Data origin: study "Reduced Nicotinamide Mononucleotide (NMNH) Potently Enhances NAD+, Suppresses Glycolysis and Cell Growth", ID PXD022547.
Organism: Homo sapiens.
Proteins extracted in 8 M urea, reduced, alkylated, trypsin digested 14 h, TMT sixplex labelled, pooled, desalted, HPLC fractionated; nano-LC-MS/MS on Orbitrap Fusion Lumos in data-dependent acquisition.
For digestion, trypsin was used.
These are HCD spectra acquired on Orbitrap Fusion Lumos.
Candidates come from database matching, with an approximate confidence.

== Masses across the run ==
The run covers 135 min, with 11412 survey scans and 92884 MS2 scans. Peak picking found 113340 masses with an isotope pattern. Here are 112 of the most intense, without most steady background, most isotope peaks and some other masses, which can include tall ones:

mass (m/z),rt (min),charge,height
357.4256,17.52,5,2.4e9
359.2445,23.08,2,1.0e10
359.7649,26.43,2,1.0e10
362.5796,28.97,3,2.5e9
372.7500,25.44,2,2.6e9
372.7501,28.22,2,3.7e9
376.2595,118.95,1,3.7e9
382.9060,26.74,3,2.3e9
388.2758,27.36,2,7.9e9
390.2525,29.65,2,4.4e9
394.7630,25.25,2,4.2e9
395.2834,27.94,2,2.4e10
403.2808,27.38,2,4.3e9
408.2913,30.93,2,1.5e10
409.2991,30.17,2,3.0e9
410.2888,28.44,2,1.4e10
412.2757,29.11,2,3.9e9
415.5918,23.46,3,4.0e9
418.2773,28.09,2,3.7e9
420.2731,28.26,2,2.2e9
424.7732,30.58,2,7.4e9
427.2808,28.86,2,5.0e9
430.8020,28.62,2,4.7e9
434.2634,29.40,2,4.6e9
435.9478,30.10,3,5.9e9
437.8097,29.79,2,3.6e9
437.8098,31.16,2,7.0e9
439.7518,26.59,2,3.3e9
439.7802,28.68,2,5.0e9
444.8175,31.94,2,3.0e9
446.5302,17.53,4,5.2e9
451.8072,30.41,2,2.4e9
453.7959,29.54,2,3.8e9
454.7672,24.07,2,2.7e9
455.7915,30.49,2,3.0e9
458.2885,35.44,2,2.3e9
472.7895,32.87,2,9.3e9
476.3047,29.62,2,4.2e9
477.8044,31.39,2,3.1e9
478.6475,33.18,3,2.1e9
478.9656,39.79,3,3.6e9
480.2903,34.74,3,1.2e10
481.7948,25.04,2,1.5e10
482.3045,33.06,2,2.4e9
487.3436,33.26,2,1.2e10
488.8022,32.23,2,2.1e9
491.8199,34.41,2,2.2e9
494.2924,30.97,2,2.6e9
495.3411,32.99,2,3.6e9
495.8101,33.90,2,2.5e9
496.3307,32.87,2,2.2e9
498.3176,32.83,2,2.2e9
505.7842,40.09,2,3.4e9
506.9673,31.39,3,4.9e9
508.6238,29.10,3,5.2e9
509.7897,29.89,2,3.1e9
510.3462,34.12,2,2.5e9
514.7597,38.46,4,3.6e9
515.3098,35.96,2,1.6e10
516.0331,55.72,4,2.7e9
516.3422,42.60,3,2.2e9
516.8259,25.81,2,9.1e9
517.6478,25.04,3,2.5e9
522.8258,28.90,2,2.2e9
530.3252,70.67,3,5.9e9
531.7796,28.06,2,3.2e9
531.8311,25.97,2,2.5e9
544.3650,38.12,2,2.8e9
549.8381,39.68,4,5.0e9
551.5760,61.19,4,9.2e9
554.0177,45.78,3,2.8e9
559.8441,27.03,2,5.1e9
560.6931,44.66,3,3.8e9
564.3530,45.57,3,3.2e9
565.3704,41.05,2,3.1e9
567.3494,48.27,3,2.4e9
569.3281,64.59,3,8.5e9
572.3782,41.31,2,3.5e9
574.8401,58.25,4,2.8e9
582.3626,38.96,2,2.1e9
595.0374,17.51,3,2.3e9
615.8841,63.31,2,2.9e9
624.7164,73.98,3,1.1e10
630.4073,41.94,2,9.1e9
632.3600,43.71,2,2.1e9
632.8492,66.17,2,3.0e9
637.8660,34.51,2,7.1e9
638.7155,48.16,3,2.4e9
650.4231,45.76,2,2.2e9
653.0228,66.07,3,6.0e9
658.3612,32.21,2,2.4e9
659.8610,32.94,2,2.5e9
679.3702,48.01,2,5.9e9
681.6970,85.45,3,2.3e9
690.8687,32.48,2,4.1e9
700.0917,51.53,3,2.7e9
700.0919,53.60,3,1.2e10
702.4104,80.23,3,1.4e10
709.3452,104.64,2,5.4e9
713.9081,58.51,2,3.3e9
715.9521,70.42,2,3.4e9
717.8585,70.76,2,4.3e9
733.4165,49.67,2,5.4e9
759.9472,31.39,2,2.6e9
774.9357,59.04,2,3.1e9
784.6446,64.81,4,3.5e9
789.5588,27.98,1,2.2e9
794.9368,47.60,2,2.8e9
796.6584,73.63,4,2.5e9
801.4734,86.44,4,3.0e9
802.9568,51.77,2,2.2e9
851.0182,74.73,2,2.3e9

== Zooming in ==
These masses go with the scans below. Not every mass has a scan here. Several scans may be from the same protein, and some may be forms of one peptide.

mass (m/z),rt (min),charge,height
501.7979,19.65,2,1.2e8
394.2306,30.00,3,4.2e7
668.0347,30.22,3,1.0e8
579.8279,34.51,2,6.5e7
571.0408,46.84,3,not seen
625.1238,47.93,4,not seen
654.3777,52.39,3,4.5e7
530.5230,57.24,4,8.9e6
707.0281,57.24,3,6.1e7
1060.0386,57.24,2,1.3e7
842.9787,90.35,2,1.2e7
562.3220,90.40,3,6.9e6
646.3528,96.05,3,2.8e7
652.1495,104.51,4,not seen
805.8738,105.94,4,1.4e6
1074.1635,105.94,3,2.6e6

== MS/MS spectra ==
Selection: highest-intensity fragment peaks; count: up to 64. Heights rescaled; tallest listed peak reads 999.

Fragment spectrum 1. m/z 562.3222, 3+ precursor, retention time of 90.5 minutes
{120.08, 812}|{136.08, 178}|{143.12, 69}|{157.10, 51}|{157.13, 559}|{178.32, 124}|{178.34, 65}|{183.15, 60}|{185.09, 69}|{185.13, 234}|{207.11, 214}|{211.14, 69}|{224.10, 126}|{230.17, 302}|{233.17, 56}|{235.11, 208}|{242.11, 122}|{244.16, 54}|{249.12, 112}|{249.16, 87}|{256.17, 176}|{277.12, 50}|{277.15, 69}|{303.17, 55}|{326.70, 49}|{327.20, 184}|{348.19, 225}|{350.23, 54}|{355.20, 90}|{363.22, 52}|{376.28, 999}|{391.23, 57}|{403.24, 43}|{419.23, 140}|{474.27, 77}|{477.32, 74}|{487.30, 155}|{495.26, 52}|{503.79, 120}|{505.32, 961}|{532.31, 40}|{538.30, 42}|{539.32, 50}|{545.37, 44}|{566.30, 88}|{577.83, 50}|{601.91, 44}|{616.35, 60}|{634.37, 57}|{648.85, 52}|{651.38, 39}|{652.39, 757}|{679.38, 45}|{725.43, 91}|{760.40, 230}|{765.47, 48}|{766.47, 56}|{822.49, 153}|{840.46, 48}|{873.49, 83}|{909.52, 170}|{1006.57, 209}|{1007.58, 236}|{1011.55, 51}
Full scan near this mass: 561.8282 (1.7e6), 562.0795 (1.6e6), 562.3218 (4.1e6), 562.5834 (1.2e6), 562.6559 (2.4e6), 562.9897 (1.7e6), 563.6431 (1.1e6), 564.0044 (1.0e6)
Top candidate: AIAYLFPSGLFEK(+229.16)
Estimated confidence: very strong
Protein: Small ribosomal subunit protein uS9m (MRPS9, P82933)
What each peak is:
Imm-F	120.08
Imm-Y	136.08
int(PS-CO)	157.10
a2	157.13
int(PS)	185.09
b2	185.13
int(AY-CO)	207.11
int(PSG-H2O)	224.10
tag ion	230.17
int(AY)	235.11
int(PSG)	242.11
y2-H2O 2+	244.16
int(FE-CO)	249.12
int(YL-CO)	249.16
b3	256.17
int(FE)	277.12
int(YL)	277.15
y3 2+	326.70
int(IAY)	348.19
int(PSGL)	355.20
y1	376.28
a4	391.23
y5-NH3 2+	403.24
b4	419.23
y2-H2O	487.30
y7 2+	503.79
y2	505.32
b5	532.31
a6	651.38
y3	652.39
b6	679.38
y4	765.47
y5	822.49
y6	909.52
y7	1006.57
y7 13C	1007.58

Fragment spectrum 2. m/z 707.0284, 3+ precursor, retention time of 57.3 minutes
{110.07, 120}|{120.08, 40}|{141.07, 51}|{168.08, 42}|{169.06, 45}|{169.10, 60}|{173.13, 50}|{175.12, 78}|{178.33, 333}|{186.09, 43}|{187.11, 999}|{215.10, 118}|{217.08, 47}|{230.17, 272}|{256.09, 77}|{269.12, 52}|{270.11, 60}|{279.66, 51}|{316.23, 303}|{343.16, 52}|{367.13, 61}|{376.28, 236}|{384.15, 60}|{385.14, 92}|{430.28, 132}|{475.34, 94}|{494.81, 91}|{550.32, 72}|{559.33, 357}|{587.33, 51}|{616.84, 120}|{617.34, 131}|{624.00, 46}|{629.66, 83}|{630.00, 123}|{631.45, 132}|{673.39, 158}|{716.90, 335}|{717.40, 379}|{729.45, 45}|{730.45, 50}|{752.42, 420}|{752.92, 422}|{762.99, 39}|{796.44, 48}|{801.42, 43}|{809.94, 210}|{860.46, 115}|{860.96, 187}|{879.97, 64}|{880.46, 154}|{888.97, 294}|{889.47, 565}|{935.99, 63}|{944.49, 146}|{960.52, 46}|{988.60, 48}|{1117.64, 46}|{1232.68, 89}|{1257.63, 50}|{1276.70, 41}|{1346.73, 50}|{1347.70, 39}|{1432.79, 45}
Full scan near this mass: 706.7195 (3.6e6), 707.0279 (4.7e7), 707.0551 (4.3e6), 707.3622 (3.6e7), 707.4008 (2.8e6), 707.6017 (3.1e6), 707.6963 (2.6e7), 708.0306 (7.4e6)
Top candidate: DVQGTDASLDEELDRVK(+229.16)
Estimated confidence: very strong
Protein: Stomatin-like protein 2, mitochondrial (STOML2, Q9UJZ1)
What each peak is:
int(QG)	186.09
a2	187.11
b2	215.10
int(TD)	217.08
tag ion	230.17
y3 2+	316.23
b3	343.16
y1	376.28
y5 2+	430.28
y2	475.34
y6 2+	494.81
y7-H2O 2+	550.32
y7 2+	559.33
y8 2+	616.84
y8 2+ 13C	617.34
y3	631.45
y9 2+	673.39
y10 2+	716.90
y10 2+ 13C	717.40
y4-NH3	729.45
y11 2+	752.42
y11 2+ 13C	752.92
y12-NH3 2+	801.42
y12 2+	809.94
y13 2+	860.46
y13 2+ 13C	860.96
y14-H2O 2+	879.97
y14-NH3 2+	880.46
y14 2+	888.97
y14 2+ 13C	889.47
y15-NH3 2+	944.49
y6	988.60
y7	1117.64
y8	1232.68
y10	1432.79

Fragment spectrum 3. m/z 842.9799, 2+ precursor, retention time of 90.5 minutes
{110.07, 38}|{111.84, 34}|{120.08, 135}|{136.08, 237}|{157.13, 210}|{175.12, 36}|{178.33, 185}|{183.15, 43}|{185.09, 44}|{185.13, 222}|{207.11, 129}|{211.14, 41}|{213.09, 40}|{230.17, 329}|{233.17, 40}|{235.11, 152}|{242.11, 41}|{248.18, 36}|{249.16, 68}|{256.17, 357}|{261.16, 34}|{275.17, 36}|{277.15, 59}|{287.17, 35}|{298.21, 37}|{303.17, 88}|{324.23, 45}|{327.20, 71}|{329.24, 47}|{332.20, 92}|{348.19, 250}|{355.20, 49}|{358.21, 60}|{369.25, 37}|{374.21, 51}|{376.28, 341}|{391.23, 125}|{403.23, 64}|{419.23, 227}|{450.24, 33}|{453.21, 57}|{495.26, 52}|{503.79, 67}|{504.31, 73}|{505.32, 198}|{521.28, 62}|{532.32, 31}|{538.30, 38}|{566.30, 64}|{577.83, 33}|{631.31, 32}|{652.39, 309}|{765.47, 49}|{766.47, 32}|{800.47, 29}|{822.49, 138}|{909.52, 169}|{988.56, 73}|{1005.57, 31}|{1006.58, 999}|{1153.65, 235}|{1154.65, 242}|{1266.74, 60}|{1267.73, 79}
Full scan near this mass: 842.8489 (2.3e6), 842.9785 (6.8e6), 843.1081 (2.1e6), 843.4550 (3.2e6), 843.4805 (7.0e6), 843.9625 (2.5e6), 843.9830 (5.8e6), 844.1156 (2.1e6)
Same neutral mass as scan 1, in a different charge state and at about the same time. Shared peaks include that scan's y1, y2, y3, y4, y5, y6, y7 and y7 2+.
Top candidate: AIAYLFPSGLFEK(+229.16)
Estimated confidence: very strong
Protein: Small ribosomal subunit protein uS9m (MRPS9, P82933)
What each peak is:
Imm-F	120.08
Imm-Y	136.08
a2	157.13
int(PS)	185.09
b2	185.13
int(AY-CO)	207.11
tag ion	230.17
int(LF-CO)	233.17
int(AY)	235.11
int(PSG)	242.11
int(YL-CO)	249.16
b3	256.17
int(LF)	261.16
int(YL)	277.15
int(IAY)	348.19
int(PSGL)	355.20
int(LFP)	358.21
y1	376.28
a4	391.23
b4	419.23
int(AYLF)	495.26
y7 2+	503.79
y2	505.32
int(YLFP)	521.28
b5	532.32
y3	652.39
y4	765.47
y5	822.49
y6	909.52
y7-H2O	988.56
y7	1006.58
y8	1153.65
y8 13C	1154.65
y9	1266.74

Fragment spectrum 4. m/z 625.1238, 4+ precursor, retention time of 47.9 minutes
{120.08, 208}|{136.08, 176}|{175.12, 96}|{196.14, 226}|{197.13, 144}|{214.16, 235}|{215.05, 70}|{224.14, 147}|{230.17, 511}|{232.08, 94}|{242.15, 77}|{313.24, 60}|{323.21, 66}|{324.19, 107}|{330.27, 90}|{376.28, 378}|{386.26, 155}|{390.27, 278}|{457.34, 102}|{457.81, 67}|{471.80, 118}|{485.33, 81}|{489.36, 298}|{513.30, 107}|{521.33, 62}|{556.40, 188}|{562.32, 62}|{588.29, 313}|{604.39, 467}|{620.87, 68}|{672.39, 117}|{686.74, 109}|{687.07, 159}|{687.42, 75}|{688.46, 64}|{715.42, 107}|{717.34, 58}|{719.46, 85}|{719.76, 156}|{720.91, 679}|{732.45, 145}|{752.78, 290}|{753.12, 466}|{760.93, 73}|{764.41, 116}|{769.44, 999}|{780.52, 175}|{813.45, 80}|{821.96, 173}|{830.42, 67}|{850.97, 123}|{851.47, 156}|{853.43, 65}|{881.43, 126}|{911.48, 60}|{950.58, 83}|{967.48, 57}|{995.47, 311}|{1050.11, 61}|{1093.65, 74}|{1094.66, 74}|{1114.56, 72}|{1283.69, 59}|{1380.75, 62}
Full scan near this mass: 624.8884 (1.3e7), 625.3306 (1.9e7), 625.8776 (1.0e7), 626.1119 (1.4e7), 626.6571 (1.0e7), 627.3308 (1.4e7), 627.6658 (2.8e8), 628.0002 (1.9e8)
Top candidate: QIVVK(+229.16)YPPGK(+229.16)VIEPGC(+57.02)VR
Estimated confidence: very strong
Protein: DnaJ homolog subfamily A member 2 (DNAJA2, O60884)
What each peak is:
Imm-Y	136.08
y1	175.12
a2	214.16
b2-H2O	224.14
tag ion	230.17
b2	242.15
b3-H2O	323.21
b3-NH3	324.19
b5-H2O 2+	390.27
int(VK(+229.16))	457.34
b6-H2O 2+	471.80
y12 3+	513.30
int(K(+229.16)Y)	521.33
int(VVK(+229.16))	556.40
y5	588.29
precursor-NH3 4+	620.87
y10 2+	672.39
y14 3+	686.74
y14 3+ 13C	687.07
y6	717.34
int(VVK(+229.16)Y)	719.46
y15 3+	719.76
y11 2+	720.91
y16 3+	752.78
y16 3+ 13C	753.12
y12-NH3 2+	760.93
y12 2+	769.44
b5-NH3	780.52
y7	830.42
y13 2+	850.97
y13 2+ 13C	851.47
y8-H2O	911.48

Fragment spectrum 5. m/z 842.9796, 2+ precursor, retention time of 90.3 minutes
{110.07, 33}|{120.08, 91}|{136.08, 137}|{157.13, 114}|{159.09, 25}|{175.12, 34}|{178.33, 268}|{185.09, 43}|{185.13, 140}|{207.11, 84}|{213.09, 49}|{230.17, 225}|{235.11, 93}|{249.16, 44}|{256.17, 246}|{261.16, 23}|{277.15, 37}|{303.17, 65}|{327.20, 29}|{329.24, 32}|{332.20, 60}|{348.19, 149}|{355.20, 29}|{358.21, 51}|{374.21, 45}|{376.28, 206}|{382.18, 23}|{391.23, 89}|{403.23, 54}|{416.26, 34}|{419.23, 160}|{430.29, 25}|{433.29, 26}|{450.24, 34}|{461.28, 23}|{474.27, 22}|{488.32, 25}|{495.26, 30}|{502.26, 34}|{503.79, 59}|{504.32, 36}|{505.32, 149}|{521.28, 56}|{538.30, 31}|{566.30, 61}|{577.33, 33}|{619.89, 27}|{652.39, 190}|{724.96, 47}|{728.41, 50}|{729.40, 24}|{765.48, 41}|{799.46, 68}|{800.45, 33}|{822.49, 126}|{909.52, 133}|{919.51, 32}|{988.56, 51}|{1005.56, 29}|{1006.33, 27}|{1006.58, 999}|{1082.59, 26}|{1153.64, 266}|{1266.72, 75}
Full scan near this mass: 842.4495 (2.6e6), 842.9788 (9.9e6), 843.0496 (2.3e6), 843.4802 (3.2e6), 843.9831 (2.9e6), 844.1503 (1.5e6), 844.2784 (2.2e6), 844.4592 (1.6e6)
The same neutral mass as scan 1, at another charge and at about the same time. Shared peaks include that scan's y1, y2, y3, y4, y5, y6, y7 and y7 2+.
Top candidate: AIAYLFPSGLFEK(+229.16)
Estimated confidence: very strong
Protein: Small ribosomal subunit protein uS9m (MRPS9, P82933)
What each peak is:
Imm-F	120.08
Imm-Y	136.08
a2	157.13
int(PS)	185.09
b2	185.13
int(AY-CO)	207.11
tag ion	230.17
int(AY)	235.11
int(YL-CO)	249.16
b3	256.17
int(YL)	277.15
int(IAY)	348.19
int(LFP)	358.21
y1	376.28
a4	391.23
b4	419.23
int(IAYL)	461.28
int(AYLF)	495.26
int(PSGLF)	502.26
y7 2+	503.79
y2	505.32
int(YLFP)	521.28
y8 2+	577.33
y3	652.39
y4	765.48
y5	822.49
y6	909.52
y7-H2O	988.56
y7	1006.58
y8	1153.64
y9	1266.72

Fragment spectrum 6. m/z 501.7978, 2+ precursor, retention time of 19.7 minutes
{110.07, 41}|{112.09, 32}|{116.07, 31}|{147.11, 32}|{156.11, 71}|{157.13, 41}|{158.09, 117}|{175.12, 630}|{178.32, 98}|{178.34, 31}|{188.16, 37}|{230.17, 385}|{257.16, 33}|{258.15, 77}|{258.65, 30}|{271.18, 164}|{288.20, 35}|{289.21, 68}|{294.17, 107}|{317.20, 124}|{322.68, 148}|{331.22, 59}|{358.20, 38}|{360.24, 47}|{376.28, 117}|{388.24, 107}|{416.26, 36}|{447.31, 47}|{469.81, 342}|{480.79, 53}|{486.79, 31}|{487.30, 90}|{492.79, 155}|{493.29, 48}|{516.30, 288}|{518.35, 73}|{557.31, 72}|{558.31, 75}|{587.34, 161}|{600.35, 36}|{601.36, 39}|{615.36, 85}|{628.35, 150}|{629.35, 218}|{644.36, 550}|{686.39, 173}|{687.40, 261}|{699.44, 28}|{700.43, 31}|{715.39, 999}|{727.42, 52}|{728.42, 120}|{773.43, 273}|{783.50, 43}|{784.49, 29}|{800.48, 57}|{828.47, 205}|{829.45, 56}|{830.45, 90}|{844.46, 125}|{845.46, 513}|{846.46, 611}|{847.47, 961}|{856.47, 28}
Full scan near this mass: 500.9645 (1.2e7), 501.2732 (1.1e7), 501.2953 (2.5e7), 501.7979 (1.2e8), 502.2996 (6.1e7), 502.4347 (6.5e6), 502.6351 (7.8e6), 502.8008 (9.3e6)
Top candidate: (+229.16)-SAQAGAIR
Estimated confidence: very strong
Protein: Small ribosomal subunit protein uS9m (MRPS9, P82933)
What each peak is:
Imm-R-NH3	112.09
y1-NH3	158.09
y1	175.12
tag ion	230.17
y2-NH3	271.18
y2	288.20
a1	289.21
b1	317.20
a2	360.24
b2	388.24
y4	416.26
y5	487.30
precursor-H2O 2+	492.79
precursor-NH3 2+	493.29
b3	516.30
b4	587.34
y6	615.36
b5	644.36
y7	686.39
a6	687.40
b6	715.39

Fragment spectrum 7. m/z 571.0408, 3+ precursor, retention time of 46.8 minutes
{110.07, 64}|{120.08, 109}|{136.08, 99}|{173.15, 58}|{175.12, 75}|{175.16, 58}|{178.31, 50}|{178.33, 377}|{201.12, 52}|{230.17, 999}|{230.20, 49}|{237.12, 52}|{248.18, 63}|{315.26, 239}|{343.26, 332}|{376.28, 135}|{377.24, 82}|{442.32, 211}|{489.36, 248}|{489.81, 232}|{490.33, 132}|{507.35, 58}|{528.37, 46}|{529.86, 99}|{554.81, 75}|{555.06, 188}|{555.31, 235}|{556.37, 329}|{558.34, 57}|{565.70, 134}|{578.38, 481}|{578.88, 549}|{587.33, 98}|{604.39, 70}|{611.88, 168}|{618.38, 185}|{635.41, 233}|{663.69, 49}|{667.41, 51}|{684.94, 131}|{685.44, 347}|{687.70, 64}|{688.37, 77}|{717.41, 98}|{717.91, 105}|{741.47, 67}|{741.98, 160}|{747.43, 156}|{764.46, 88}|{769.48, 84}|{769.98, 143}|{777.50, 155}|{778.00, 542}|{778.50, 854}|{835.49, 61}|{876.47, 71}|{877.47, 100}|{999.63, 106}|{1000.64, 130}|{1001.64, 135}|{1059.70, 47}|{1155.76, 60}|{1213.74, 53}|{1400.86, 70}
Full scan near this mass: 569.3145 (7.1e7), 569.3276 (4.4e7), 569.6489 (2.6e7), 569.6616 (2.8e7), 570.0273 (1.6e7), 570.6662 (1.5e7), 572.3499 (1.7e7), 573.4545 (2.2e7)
Top candidate: (+229.16)-IVNPPK(+229.16)DLK(+229.16)
Estimated confidence: very strong
Protein: Cytokine-like nuclear factor N-PAC (GLYR1, Q49A26)
What each peak is:
tag ion	230.17
a1	315.26
b1	343.26
y1	376.28
b2	442.32
y2	489.36
a3	528.37
y5 2+	529.86
b3	556.37
y6 2+	578.38
y6 2+ 13C	578.88
y3	604.39
b7 2+	611.88
y7 2+	635.41
int(PPK(+229.16)D)	667.41
y8 2+	684.94
y6	1155.76

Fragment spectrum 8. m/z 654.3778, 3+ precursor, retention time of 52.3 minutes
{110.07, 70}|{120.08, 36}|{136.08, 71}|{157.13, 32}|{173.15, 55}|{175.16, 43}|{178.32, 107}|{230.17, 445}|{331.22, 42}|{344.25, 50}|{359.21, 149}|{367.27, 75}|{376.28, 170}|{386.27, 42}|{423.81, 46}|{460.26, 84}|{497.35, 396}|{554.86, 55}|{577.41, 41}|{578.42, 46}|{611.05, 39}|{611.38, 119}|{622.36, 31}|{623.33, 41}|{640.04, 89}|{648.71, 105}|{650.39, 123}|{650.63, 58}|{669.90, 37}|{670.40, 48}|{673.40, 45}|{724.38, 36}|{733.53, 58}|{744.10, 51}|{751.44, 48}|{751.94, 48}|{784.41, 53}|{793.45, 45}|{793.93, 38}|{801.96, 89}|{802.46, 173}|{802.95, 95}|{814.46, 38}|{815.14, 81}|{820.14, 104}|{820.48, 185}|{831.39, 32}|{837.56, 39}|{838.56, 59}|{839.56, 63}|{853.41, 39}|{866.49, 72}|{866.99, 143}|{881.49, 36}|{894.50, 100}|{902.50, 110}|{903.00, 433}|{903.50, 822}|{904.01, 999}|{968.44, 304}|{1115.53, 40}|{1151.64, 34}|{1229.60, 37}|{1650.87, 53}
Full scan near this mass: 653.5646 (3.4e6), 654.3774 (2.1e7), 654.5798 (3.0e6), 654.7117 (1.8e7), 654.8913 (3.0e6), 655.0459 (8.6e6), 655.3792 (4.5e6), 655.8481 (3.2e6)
Top candidate: (+229.16)-ETYTEDFIK(+229.16)K(+229.16)
Estimated confidence: very strong
Protein: Small ribosomal subunit protein uS9m (MRPS9, P82933)
What each peak is:
Imm-F	120.08
Imm-Y	136.08
tag ion	230.17
a1	331.22
b1	359.21
y2 2+	367.27
y1	376.28
y3 2+	423.81
b2	460.26
y4 2+	497.35
y5 2+	554.86
b3	623.33
y7 2+	669.90
y7 2+ 13C	670.40
b4	724.38
y2	733.53
y8 2+	751.44
y8 2+ 13C	751.94
y9-NH3 2+	793.45
y9 2+	801.96
b5	853.41
b6	968.44

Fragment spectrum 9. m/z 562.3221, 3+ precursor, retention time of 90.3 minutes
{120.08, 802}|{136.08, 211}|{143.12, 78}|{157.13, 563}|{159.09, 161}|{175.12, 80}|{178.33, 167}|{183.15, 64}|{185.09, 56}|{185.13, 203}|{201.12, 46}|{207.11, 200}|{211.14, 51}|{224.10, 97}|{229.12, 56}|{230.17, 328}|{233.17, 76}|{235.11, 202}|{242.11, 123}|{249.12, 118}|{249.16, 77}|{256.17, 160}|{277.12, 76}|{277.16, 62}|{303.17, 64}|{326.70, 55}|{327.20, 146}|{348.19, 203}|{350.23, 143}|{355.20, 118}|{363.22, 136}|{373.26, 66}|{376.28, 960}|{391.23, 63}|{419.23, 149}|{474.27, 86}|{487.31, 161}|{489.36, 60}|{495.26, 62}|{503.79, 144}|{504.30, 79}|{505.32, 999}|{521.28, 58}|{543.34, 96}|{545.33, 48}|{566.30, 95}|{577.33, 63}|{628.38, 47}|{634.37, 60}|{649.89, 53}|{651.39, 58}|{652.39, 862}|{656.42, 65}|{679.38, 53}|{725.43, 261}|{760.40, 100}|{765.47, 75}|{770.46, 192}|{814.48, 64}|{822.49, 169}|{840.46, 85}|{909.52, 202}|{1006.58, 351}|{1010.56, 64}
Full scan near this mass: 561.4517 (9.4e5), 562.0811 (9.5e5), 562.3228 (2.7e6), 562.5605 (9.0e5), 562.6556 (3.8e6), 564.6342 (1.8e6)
Same neutral mass as scan 5, at another charge and at about the same time. Shared peaks include scan 5's y2, y3, y4, y5, y6, y7, y7 2+ and y8 2+.
Top candidate: AIAYLFPSGLFEK(+229.16)
Estimated confidence: very strong
Protein: Small ribosomal subunit protein uS9m (MRPS9, P82933)
What each peak is:
Imm-F	120.08
Imm-Y	136.08
a2	157.13
int(PS)	185.09
b2	185.13
int(AY-CO)	207.11
int(PSG-H2O)	224.10
tag ion	230.17
int(AY)	235.11
int(PSG)	242.11
int(FE-CO)	249.12
int(YL-CO)	249.16
b3	256.17
int(FE)	277.12
int(YL)	277.16
y3 2+	326.70
int(IAY)	348.19
int(PSGL)	355.20
y1	376.28
a4	391.23
b4	419.23
y2-H2O	487.31
int(AYLF)	495.26
y7 2+	503.79
y2	505.32
int(YLFP)	521.28
y8 2+	577.33
a6	651.39
y3	652.39
b6	679.38
y4	765.47
y5	822.49
y6	909.52
y7	1006.58

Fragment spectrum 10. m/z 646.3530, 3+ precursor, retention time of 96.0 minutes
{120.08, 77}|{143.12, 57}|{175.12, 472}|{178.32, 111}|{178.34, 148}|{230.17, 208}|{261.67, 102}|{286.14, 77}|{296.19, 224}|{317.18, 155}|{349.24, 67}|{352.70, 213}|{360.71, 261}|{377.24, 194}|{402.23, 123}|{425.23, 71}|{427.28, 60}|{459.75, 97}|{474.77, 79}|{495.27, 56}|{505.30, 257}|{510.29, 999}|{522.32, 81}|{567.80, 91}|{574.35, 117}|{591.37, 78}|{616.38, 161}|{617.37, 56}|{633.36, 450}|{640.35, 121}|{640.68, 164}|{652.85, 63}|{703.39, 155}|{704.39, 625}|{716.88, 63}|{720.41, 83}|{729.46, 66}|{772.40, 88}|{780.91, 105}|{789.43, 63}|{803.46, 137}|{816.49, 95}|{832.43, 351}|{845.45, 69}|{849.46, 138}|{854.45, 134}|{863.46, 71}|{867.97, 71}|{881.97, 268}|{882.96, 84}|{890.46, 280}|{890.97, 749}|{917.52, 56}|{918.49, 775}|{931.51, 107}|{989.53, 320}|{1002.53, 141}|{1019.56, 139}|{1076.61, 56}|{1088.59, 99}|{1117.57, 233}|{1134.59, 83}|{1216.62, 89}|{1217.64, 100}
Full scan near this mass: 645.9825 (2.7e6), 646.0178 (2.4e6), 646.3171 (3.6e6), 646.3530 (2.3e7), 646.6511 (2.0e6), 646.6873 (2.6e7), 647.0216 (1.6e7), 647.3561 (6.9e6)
Top candidate: (+229.16)-FQQAVDAVEEFLRR
Estimated confidence: very strong
Protein: Cytokine-like nuclear factor N-PAC (GLYR1, Q49A26)
What each peak is:
Imm-F	120.08
y1	175.12
tag ion	230.17
int(AVD)	286.14
y4 2+	296.19
a1	349.24
y5 2+	360.71
b1	377.24
y6 2+	425.23
y3-NH3	427.28
y7 2+	474.77
b2	505.30
y8 2+	510.29
y9 2+	567.80
y4-NH3	574.35
y4	591.37
b3	633.36
precursor-H2O 3+	640.35
precursor-NH3 3+	640.68
y11 2+	652.85
y5-NH3	703.39
b4	704.39
y12 2+	716.88
y5	720.41
y13-NH3 2+	772.40
y13 2+	780.91
b5	803.46
y6-NH3	832.43
y6	849.46
b13 2+	881.97
b6	918.49
y7-NH3	931.51
b7	989.53
y8-NH3	1002.53
y8	1019.56
b8	1088.59
y9-NH3	1117.57
y9	1134.59
y10-NH3	1216.62
b9	1217.64

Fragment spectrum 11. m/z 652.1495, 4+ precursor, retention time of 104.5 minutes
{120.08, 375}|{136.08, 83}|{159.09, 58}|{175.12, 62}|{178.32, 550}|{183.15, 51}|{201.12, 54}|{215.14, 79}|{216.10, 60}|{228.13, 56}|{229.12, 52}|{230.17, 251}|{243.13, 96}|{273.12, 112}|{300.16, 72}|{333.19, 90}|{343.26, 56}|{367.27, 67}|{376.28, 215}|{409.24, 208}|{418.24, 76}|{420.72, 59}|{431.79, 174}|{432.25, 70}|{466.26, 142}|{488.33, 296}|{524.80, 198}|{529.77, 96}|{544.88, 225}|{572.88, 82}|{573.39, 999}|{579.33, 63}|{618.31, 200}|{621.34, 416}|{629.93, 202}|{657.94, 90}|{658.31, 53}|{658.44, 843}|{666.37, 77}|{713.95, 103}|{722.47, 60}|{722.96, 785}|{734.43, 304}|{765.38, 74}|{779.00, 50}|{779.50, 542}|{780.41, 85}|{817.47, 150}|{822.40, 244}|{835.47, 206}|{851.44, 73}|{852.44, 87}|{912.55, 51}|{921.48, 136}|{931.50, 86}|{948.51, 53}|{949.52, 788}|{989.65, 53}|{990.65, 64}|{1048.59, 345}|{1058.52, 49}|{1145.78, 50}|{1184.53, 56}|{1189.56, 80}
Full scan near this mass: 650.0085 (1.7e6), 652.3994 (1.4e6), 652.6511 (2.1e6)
Top candidate: (+229.16)-IYDITNVLEGIGLIEK(+229.16)K(+229.16)
Estimated confidence: very strong
Protein: Transcription factor E2F4 (E2F4, Q16254)
What each peak is:
Imm-Y	136.08
int(DI-CO)	201.12
int(IT)	215.14
int(TN)	216.10
int(DI)	229.12
tag ion	230.17
int(LE)	243.13
int(LEG)	300.16
b1	343.26
y2 2+	367.27
y1	376.28
y3 2+	431.79
y4 2+	488.33
y5 2+	544.88
y6 2+	573.39
b3	621.34
y7 2+	629.93
y8 2+	658.44
y9-H2O 2+	713.95
y9 2+	722.96
b4	734.43
y10 2+	779.50
b5-H2O	817.47
b5	835.47
b6-H2O	931.50
b6	949.52
b7	1048.59

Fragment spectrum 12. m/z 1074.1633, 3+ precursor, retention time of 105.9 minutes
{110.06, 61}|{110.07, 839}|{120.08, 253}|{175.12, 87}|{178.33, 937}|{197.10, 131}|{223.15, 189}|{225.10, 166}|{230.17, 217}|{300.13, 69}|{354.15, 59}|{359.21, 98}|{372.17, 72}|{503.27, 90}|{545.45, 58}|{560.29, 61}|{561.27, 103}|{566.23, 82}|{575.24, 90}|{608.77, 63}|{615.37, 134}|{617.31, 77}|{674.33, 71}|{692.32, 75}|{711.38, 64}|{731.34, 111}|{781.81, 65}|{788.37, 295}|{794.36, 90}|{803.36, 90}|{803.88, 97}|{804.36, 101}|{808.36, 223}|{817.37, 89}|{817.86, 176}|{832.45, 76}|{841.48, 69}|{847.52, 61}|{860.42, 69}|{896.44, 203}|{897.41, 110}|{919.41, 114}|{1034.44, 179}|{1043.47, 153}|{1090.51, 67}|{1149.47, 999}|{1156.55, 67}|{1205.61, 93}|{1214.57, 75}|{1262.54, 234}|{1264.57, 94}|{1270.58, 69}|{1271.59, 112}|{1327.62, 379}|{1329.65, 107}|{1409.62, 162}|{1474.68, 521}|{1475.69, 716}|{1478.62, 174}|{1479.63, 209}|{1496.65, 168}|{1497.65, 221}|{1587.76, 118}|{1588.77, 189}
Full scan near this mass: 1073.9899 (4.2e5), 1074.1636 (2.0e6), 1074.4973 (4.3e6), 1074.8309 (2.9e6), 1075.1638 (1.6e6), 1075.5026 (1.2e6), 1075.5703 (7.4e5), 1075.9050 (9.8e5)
Top candidate: (+229.16)-EGSGGGGGMDDIFSHIFGGGLFGFMGNQSR
Estimated confidence: very strong
Protein: DnaJ homolog subfamily A member 2 (DNAJA2, O60884)
What each peak is:
Imm-H	110.07
Imm-F	120.08
y1	175.12
int(SH-CO)	197.10
int(SH)	225.10
tag ion	230.17
int(FSH-H2O)	354.15
b1	359.21
int(FSH)	372.17
b3	503.27
b4	560.29
y5	561.27
b5	617.31
b6	674.33
y6	692.32
b7	731.34
b8	788.37
b15-H2O 2+	808.36
b15 2+	817.37
b9	919.41
b10	1034.44
y9	1043.47
b11	1149.47
y10	1156.55
b12	1262.54
y12	1270.58
y13	1327.62
b13	1409.62
y14	1474.68
y14 13C	1475.69
b14-H2O	1478.62
b14-H2O 13C	1479.63
b14	1496.65
b14 13C	1497.65
y15	1587.76
y15 13C	1588.77

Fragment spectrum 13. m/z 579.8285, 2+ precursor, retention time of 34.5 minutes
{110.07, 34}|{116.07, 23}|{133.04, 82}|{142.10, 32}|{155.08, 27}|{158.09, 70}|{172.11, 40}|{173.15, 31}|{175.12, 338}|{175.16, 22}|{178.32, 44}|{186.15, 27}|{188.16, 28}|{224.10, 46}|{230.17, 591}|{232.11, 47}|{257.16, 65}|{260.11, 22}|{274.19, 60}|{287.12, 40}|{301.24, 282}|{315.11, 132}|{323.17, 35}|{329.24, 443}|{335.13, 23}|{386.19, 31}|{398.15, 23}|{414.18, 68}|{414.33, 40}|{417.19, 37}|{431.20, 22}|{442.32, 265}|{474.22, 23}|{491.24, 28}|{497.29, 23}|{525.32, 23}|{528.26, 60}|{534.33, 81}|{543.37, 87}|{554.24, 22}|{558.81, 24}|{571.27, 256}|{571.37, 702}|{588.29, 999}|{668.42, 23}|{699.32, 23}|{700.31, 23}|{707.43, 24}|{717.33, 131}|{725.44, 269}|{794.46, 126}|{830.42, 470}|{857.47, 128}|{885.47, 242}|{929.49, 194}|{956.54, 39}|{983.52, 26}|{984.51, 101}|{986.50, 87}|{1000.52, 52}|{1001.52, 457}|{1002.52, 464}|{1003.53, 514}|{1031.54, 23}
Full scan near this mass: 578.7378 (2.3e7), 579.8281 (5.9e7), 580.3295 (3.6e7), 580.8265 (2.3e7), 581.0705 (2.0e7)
Relative to scan 4, this peptide measures about 1338.82 Da lighter. Shared peaks include that scan's y1, y5, y6 and y7.
Top candidate: (+229.16)-VIEPGC(+57.02)VR
Estimated confidence: very strong
Protein: DnaJ homolog subfamily A member 2 (DNAJA2, O60884)
What each peak is:
Imm-C(cam)	133.04
int(PG)	155.08
y1-NH3	158.09
y1	175.12
tag ion	230.17
int(C(+57.02)V-CO)	232.11
y2-NH3	257.16
int(C(+57.02)V)	260.11
y2	274.19
a1	301.24
int(PGC(+57.02))	315.11
b1	329.24
int(PGC(+57.02)V)	414.18
a2	414.33
y3-NH3	417.19
b2	442.32
y4-NH3	474.22
y4	491.24
a3	543.37
y5-NH3	571.27
b3	571.37
y5	588.29
b4	668.42
y6-H2O	699.32
y6-NH3	700.31
b5-H2O	707.43
y6	717.33
b5	725.44
y7	830.42
a6	857.47
b6	885.47

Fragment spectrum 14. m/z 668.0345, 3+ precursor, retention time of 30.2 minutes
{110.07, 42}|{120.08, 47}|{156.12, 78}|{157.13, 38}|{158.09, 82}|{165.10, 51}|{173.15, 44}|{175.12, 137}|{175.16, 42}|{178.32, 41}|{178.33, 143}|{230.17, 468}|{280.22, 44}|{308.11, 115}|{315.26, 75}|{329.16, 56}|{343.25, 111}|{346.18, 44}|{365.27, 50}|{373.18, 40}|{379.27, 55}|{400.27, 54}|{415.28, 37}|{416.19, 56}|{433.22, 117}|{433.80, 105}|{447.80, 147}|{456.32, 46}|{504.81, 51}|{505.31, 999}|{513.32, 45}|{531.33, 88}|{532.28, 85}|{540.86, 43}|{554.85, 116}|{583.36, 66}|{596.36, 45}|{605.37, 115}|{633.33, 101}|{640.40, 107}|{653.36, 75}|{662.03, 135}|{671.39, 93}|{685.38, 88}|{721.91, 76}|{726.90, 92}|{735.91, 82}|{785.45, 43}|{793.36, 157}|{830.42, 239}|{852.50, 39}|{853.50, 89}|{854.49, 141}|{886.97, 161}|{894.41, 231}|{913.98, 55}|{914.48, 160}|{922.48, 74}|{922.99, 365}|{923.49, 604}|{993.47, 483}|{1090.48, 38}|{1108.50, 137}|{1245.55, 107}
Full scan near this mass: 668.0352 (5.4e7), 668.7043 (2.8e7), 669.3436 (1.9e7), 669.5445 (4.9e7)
Top candidate: (+229.16)-LGK(+229.16)HDVTC(+57.02)TVSGGGR
Estimated confidence: very strong
Protein: Small ribosomal subunit protein uS9m (MRPS9, P82933)
What each peak is:
Imm-H	110.07
y1-NH3	158.09
y1	175.12
tag ion	230.17
a1	315.26
y4-NH3	329.16
b1	343.25
y4	346.18
b3 2+	379.27
b2	400.27
int(GK(+229.16))	415.28
y5-NH3	416.19
y5	433.22
b4 2+	447.80
b5 2+	505.31
y6	532.28
b6 2+	554.85
b7-H2O 2+	596.36
b7 2+	605.37
y7	633.33
precursor-H2O 3+	662.03
b8 2+	685.38
b9-H2O 2+	726.90
b9 2+	735.91
b10 2+	785.45
y8	793.36
y14 2+	830.42
y9	894.41
y10	993.47
y11-H2O	1090.48
y11	1108.50
y12	1245.55

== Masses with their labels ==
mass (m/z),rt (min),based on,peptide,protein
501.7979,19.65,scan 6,(+229.16)-SAQAGAIR,MRPS9
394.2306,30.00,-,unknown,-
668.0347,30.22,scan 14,(+229.16)-LGK(+229.16)HDVTC(+57.02)TVSGGGR,MRPS9
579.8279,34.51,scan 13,(+229.16)-VIEPGC(+57.02)VR,DNAJA2
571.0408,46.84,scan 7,(+229.16)-IVNPPK(+229.16)DLK(+229.16),GLYR1
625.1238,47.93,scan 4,QIVVK(+229.16)YPPGK(+229.16)VIEPGC(+57.02)VR,DNAJA2
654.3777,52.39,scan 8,(+229.16)-ETYTEDFIK(+229.16)K(+229.16),MRPS9
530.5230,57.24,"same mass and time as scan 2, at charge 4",DVQGTDASLDEELDRVK(+229.16),STOML2
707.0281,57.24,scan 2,DVQGTDASLDEELDRVK(+229.16),STOML2
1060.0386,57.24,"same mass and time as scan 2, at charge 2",DVQGTDASLDEELDRVK(+229.16),STOML2
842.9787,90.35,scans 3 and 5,AIAYLFPSGLFEK(+229.16),MRPS9
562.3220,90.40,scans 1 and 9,AIAYLFPSGLFEK(+229.16),MRPS9
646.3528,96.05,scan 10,(+229.16)-FQQAVDAVEEFLRR,GLYR1
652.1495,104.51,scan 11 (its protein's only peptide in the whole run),(+229.16)-IYDITNVLEGIGLIEK(+229.16)K(+229.16),E2F4 (rests on one peptide)
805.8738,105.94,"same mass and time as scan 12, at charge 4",(+229.16)-EGSGGGGGMDDIFSHIFGGGLFGFMGNQSR,DNAJA2
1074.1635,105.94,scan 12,(+229.16)-EGSGGGGGMDDIFSHIFGGGLFGFMGNQSR,DNAJA2

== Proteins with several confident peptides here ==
- Scans 1, 3, 5, 6, 8, 9 and 14: 4 peptides of Small ribosomal subunit protein uS9m (MRPS9, P82933). These scans cover residues 67-76, 107-119 and 323-345 of its 396 residues.
- Scans 4, 12 and 13: 3 peptides of DnaJ homolog subfamily A member 2 (DNAJA2, O60884). These scans cover residues 76-105 and 293-310 of its 412 residues.
- Scans 7 and 10: 2 peptides of Cytokine-like nuclear factor N-PAC (GLYR1, Q49A26). These scans cover residues 26-34 and 79-92 of its 553 residues.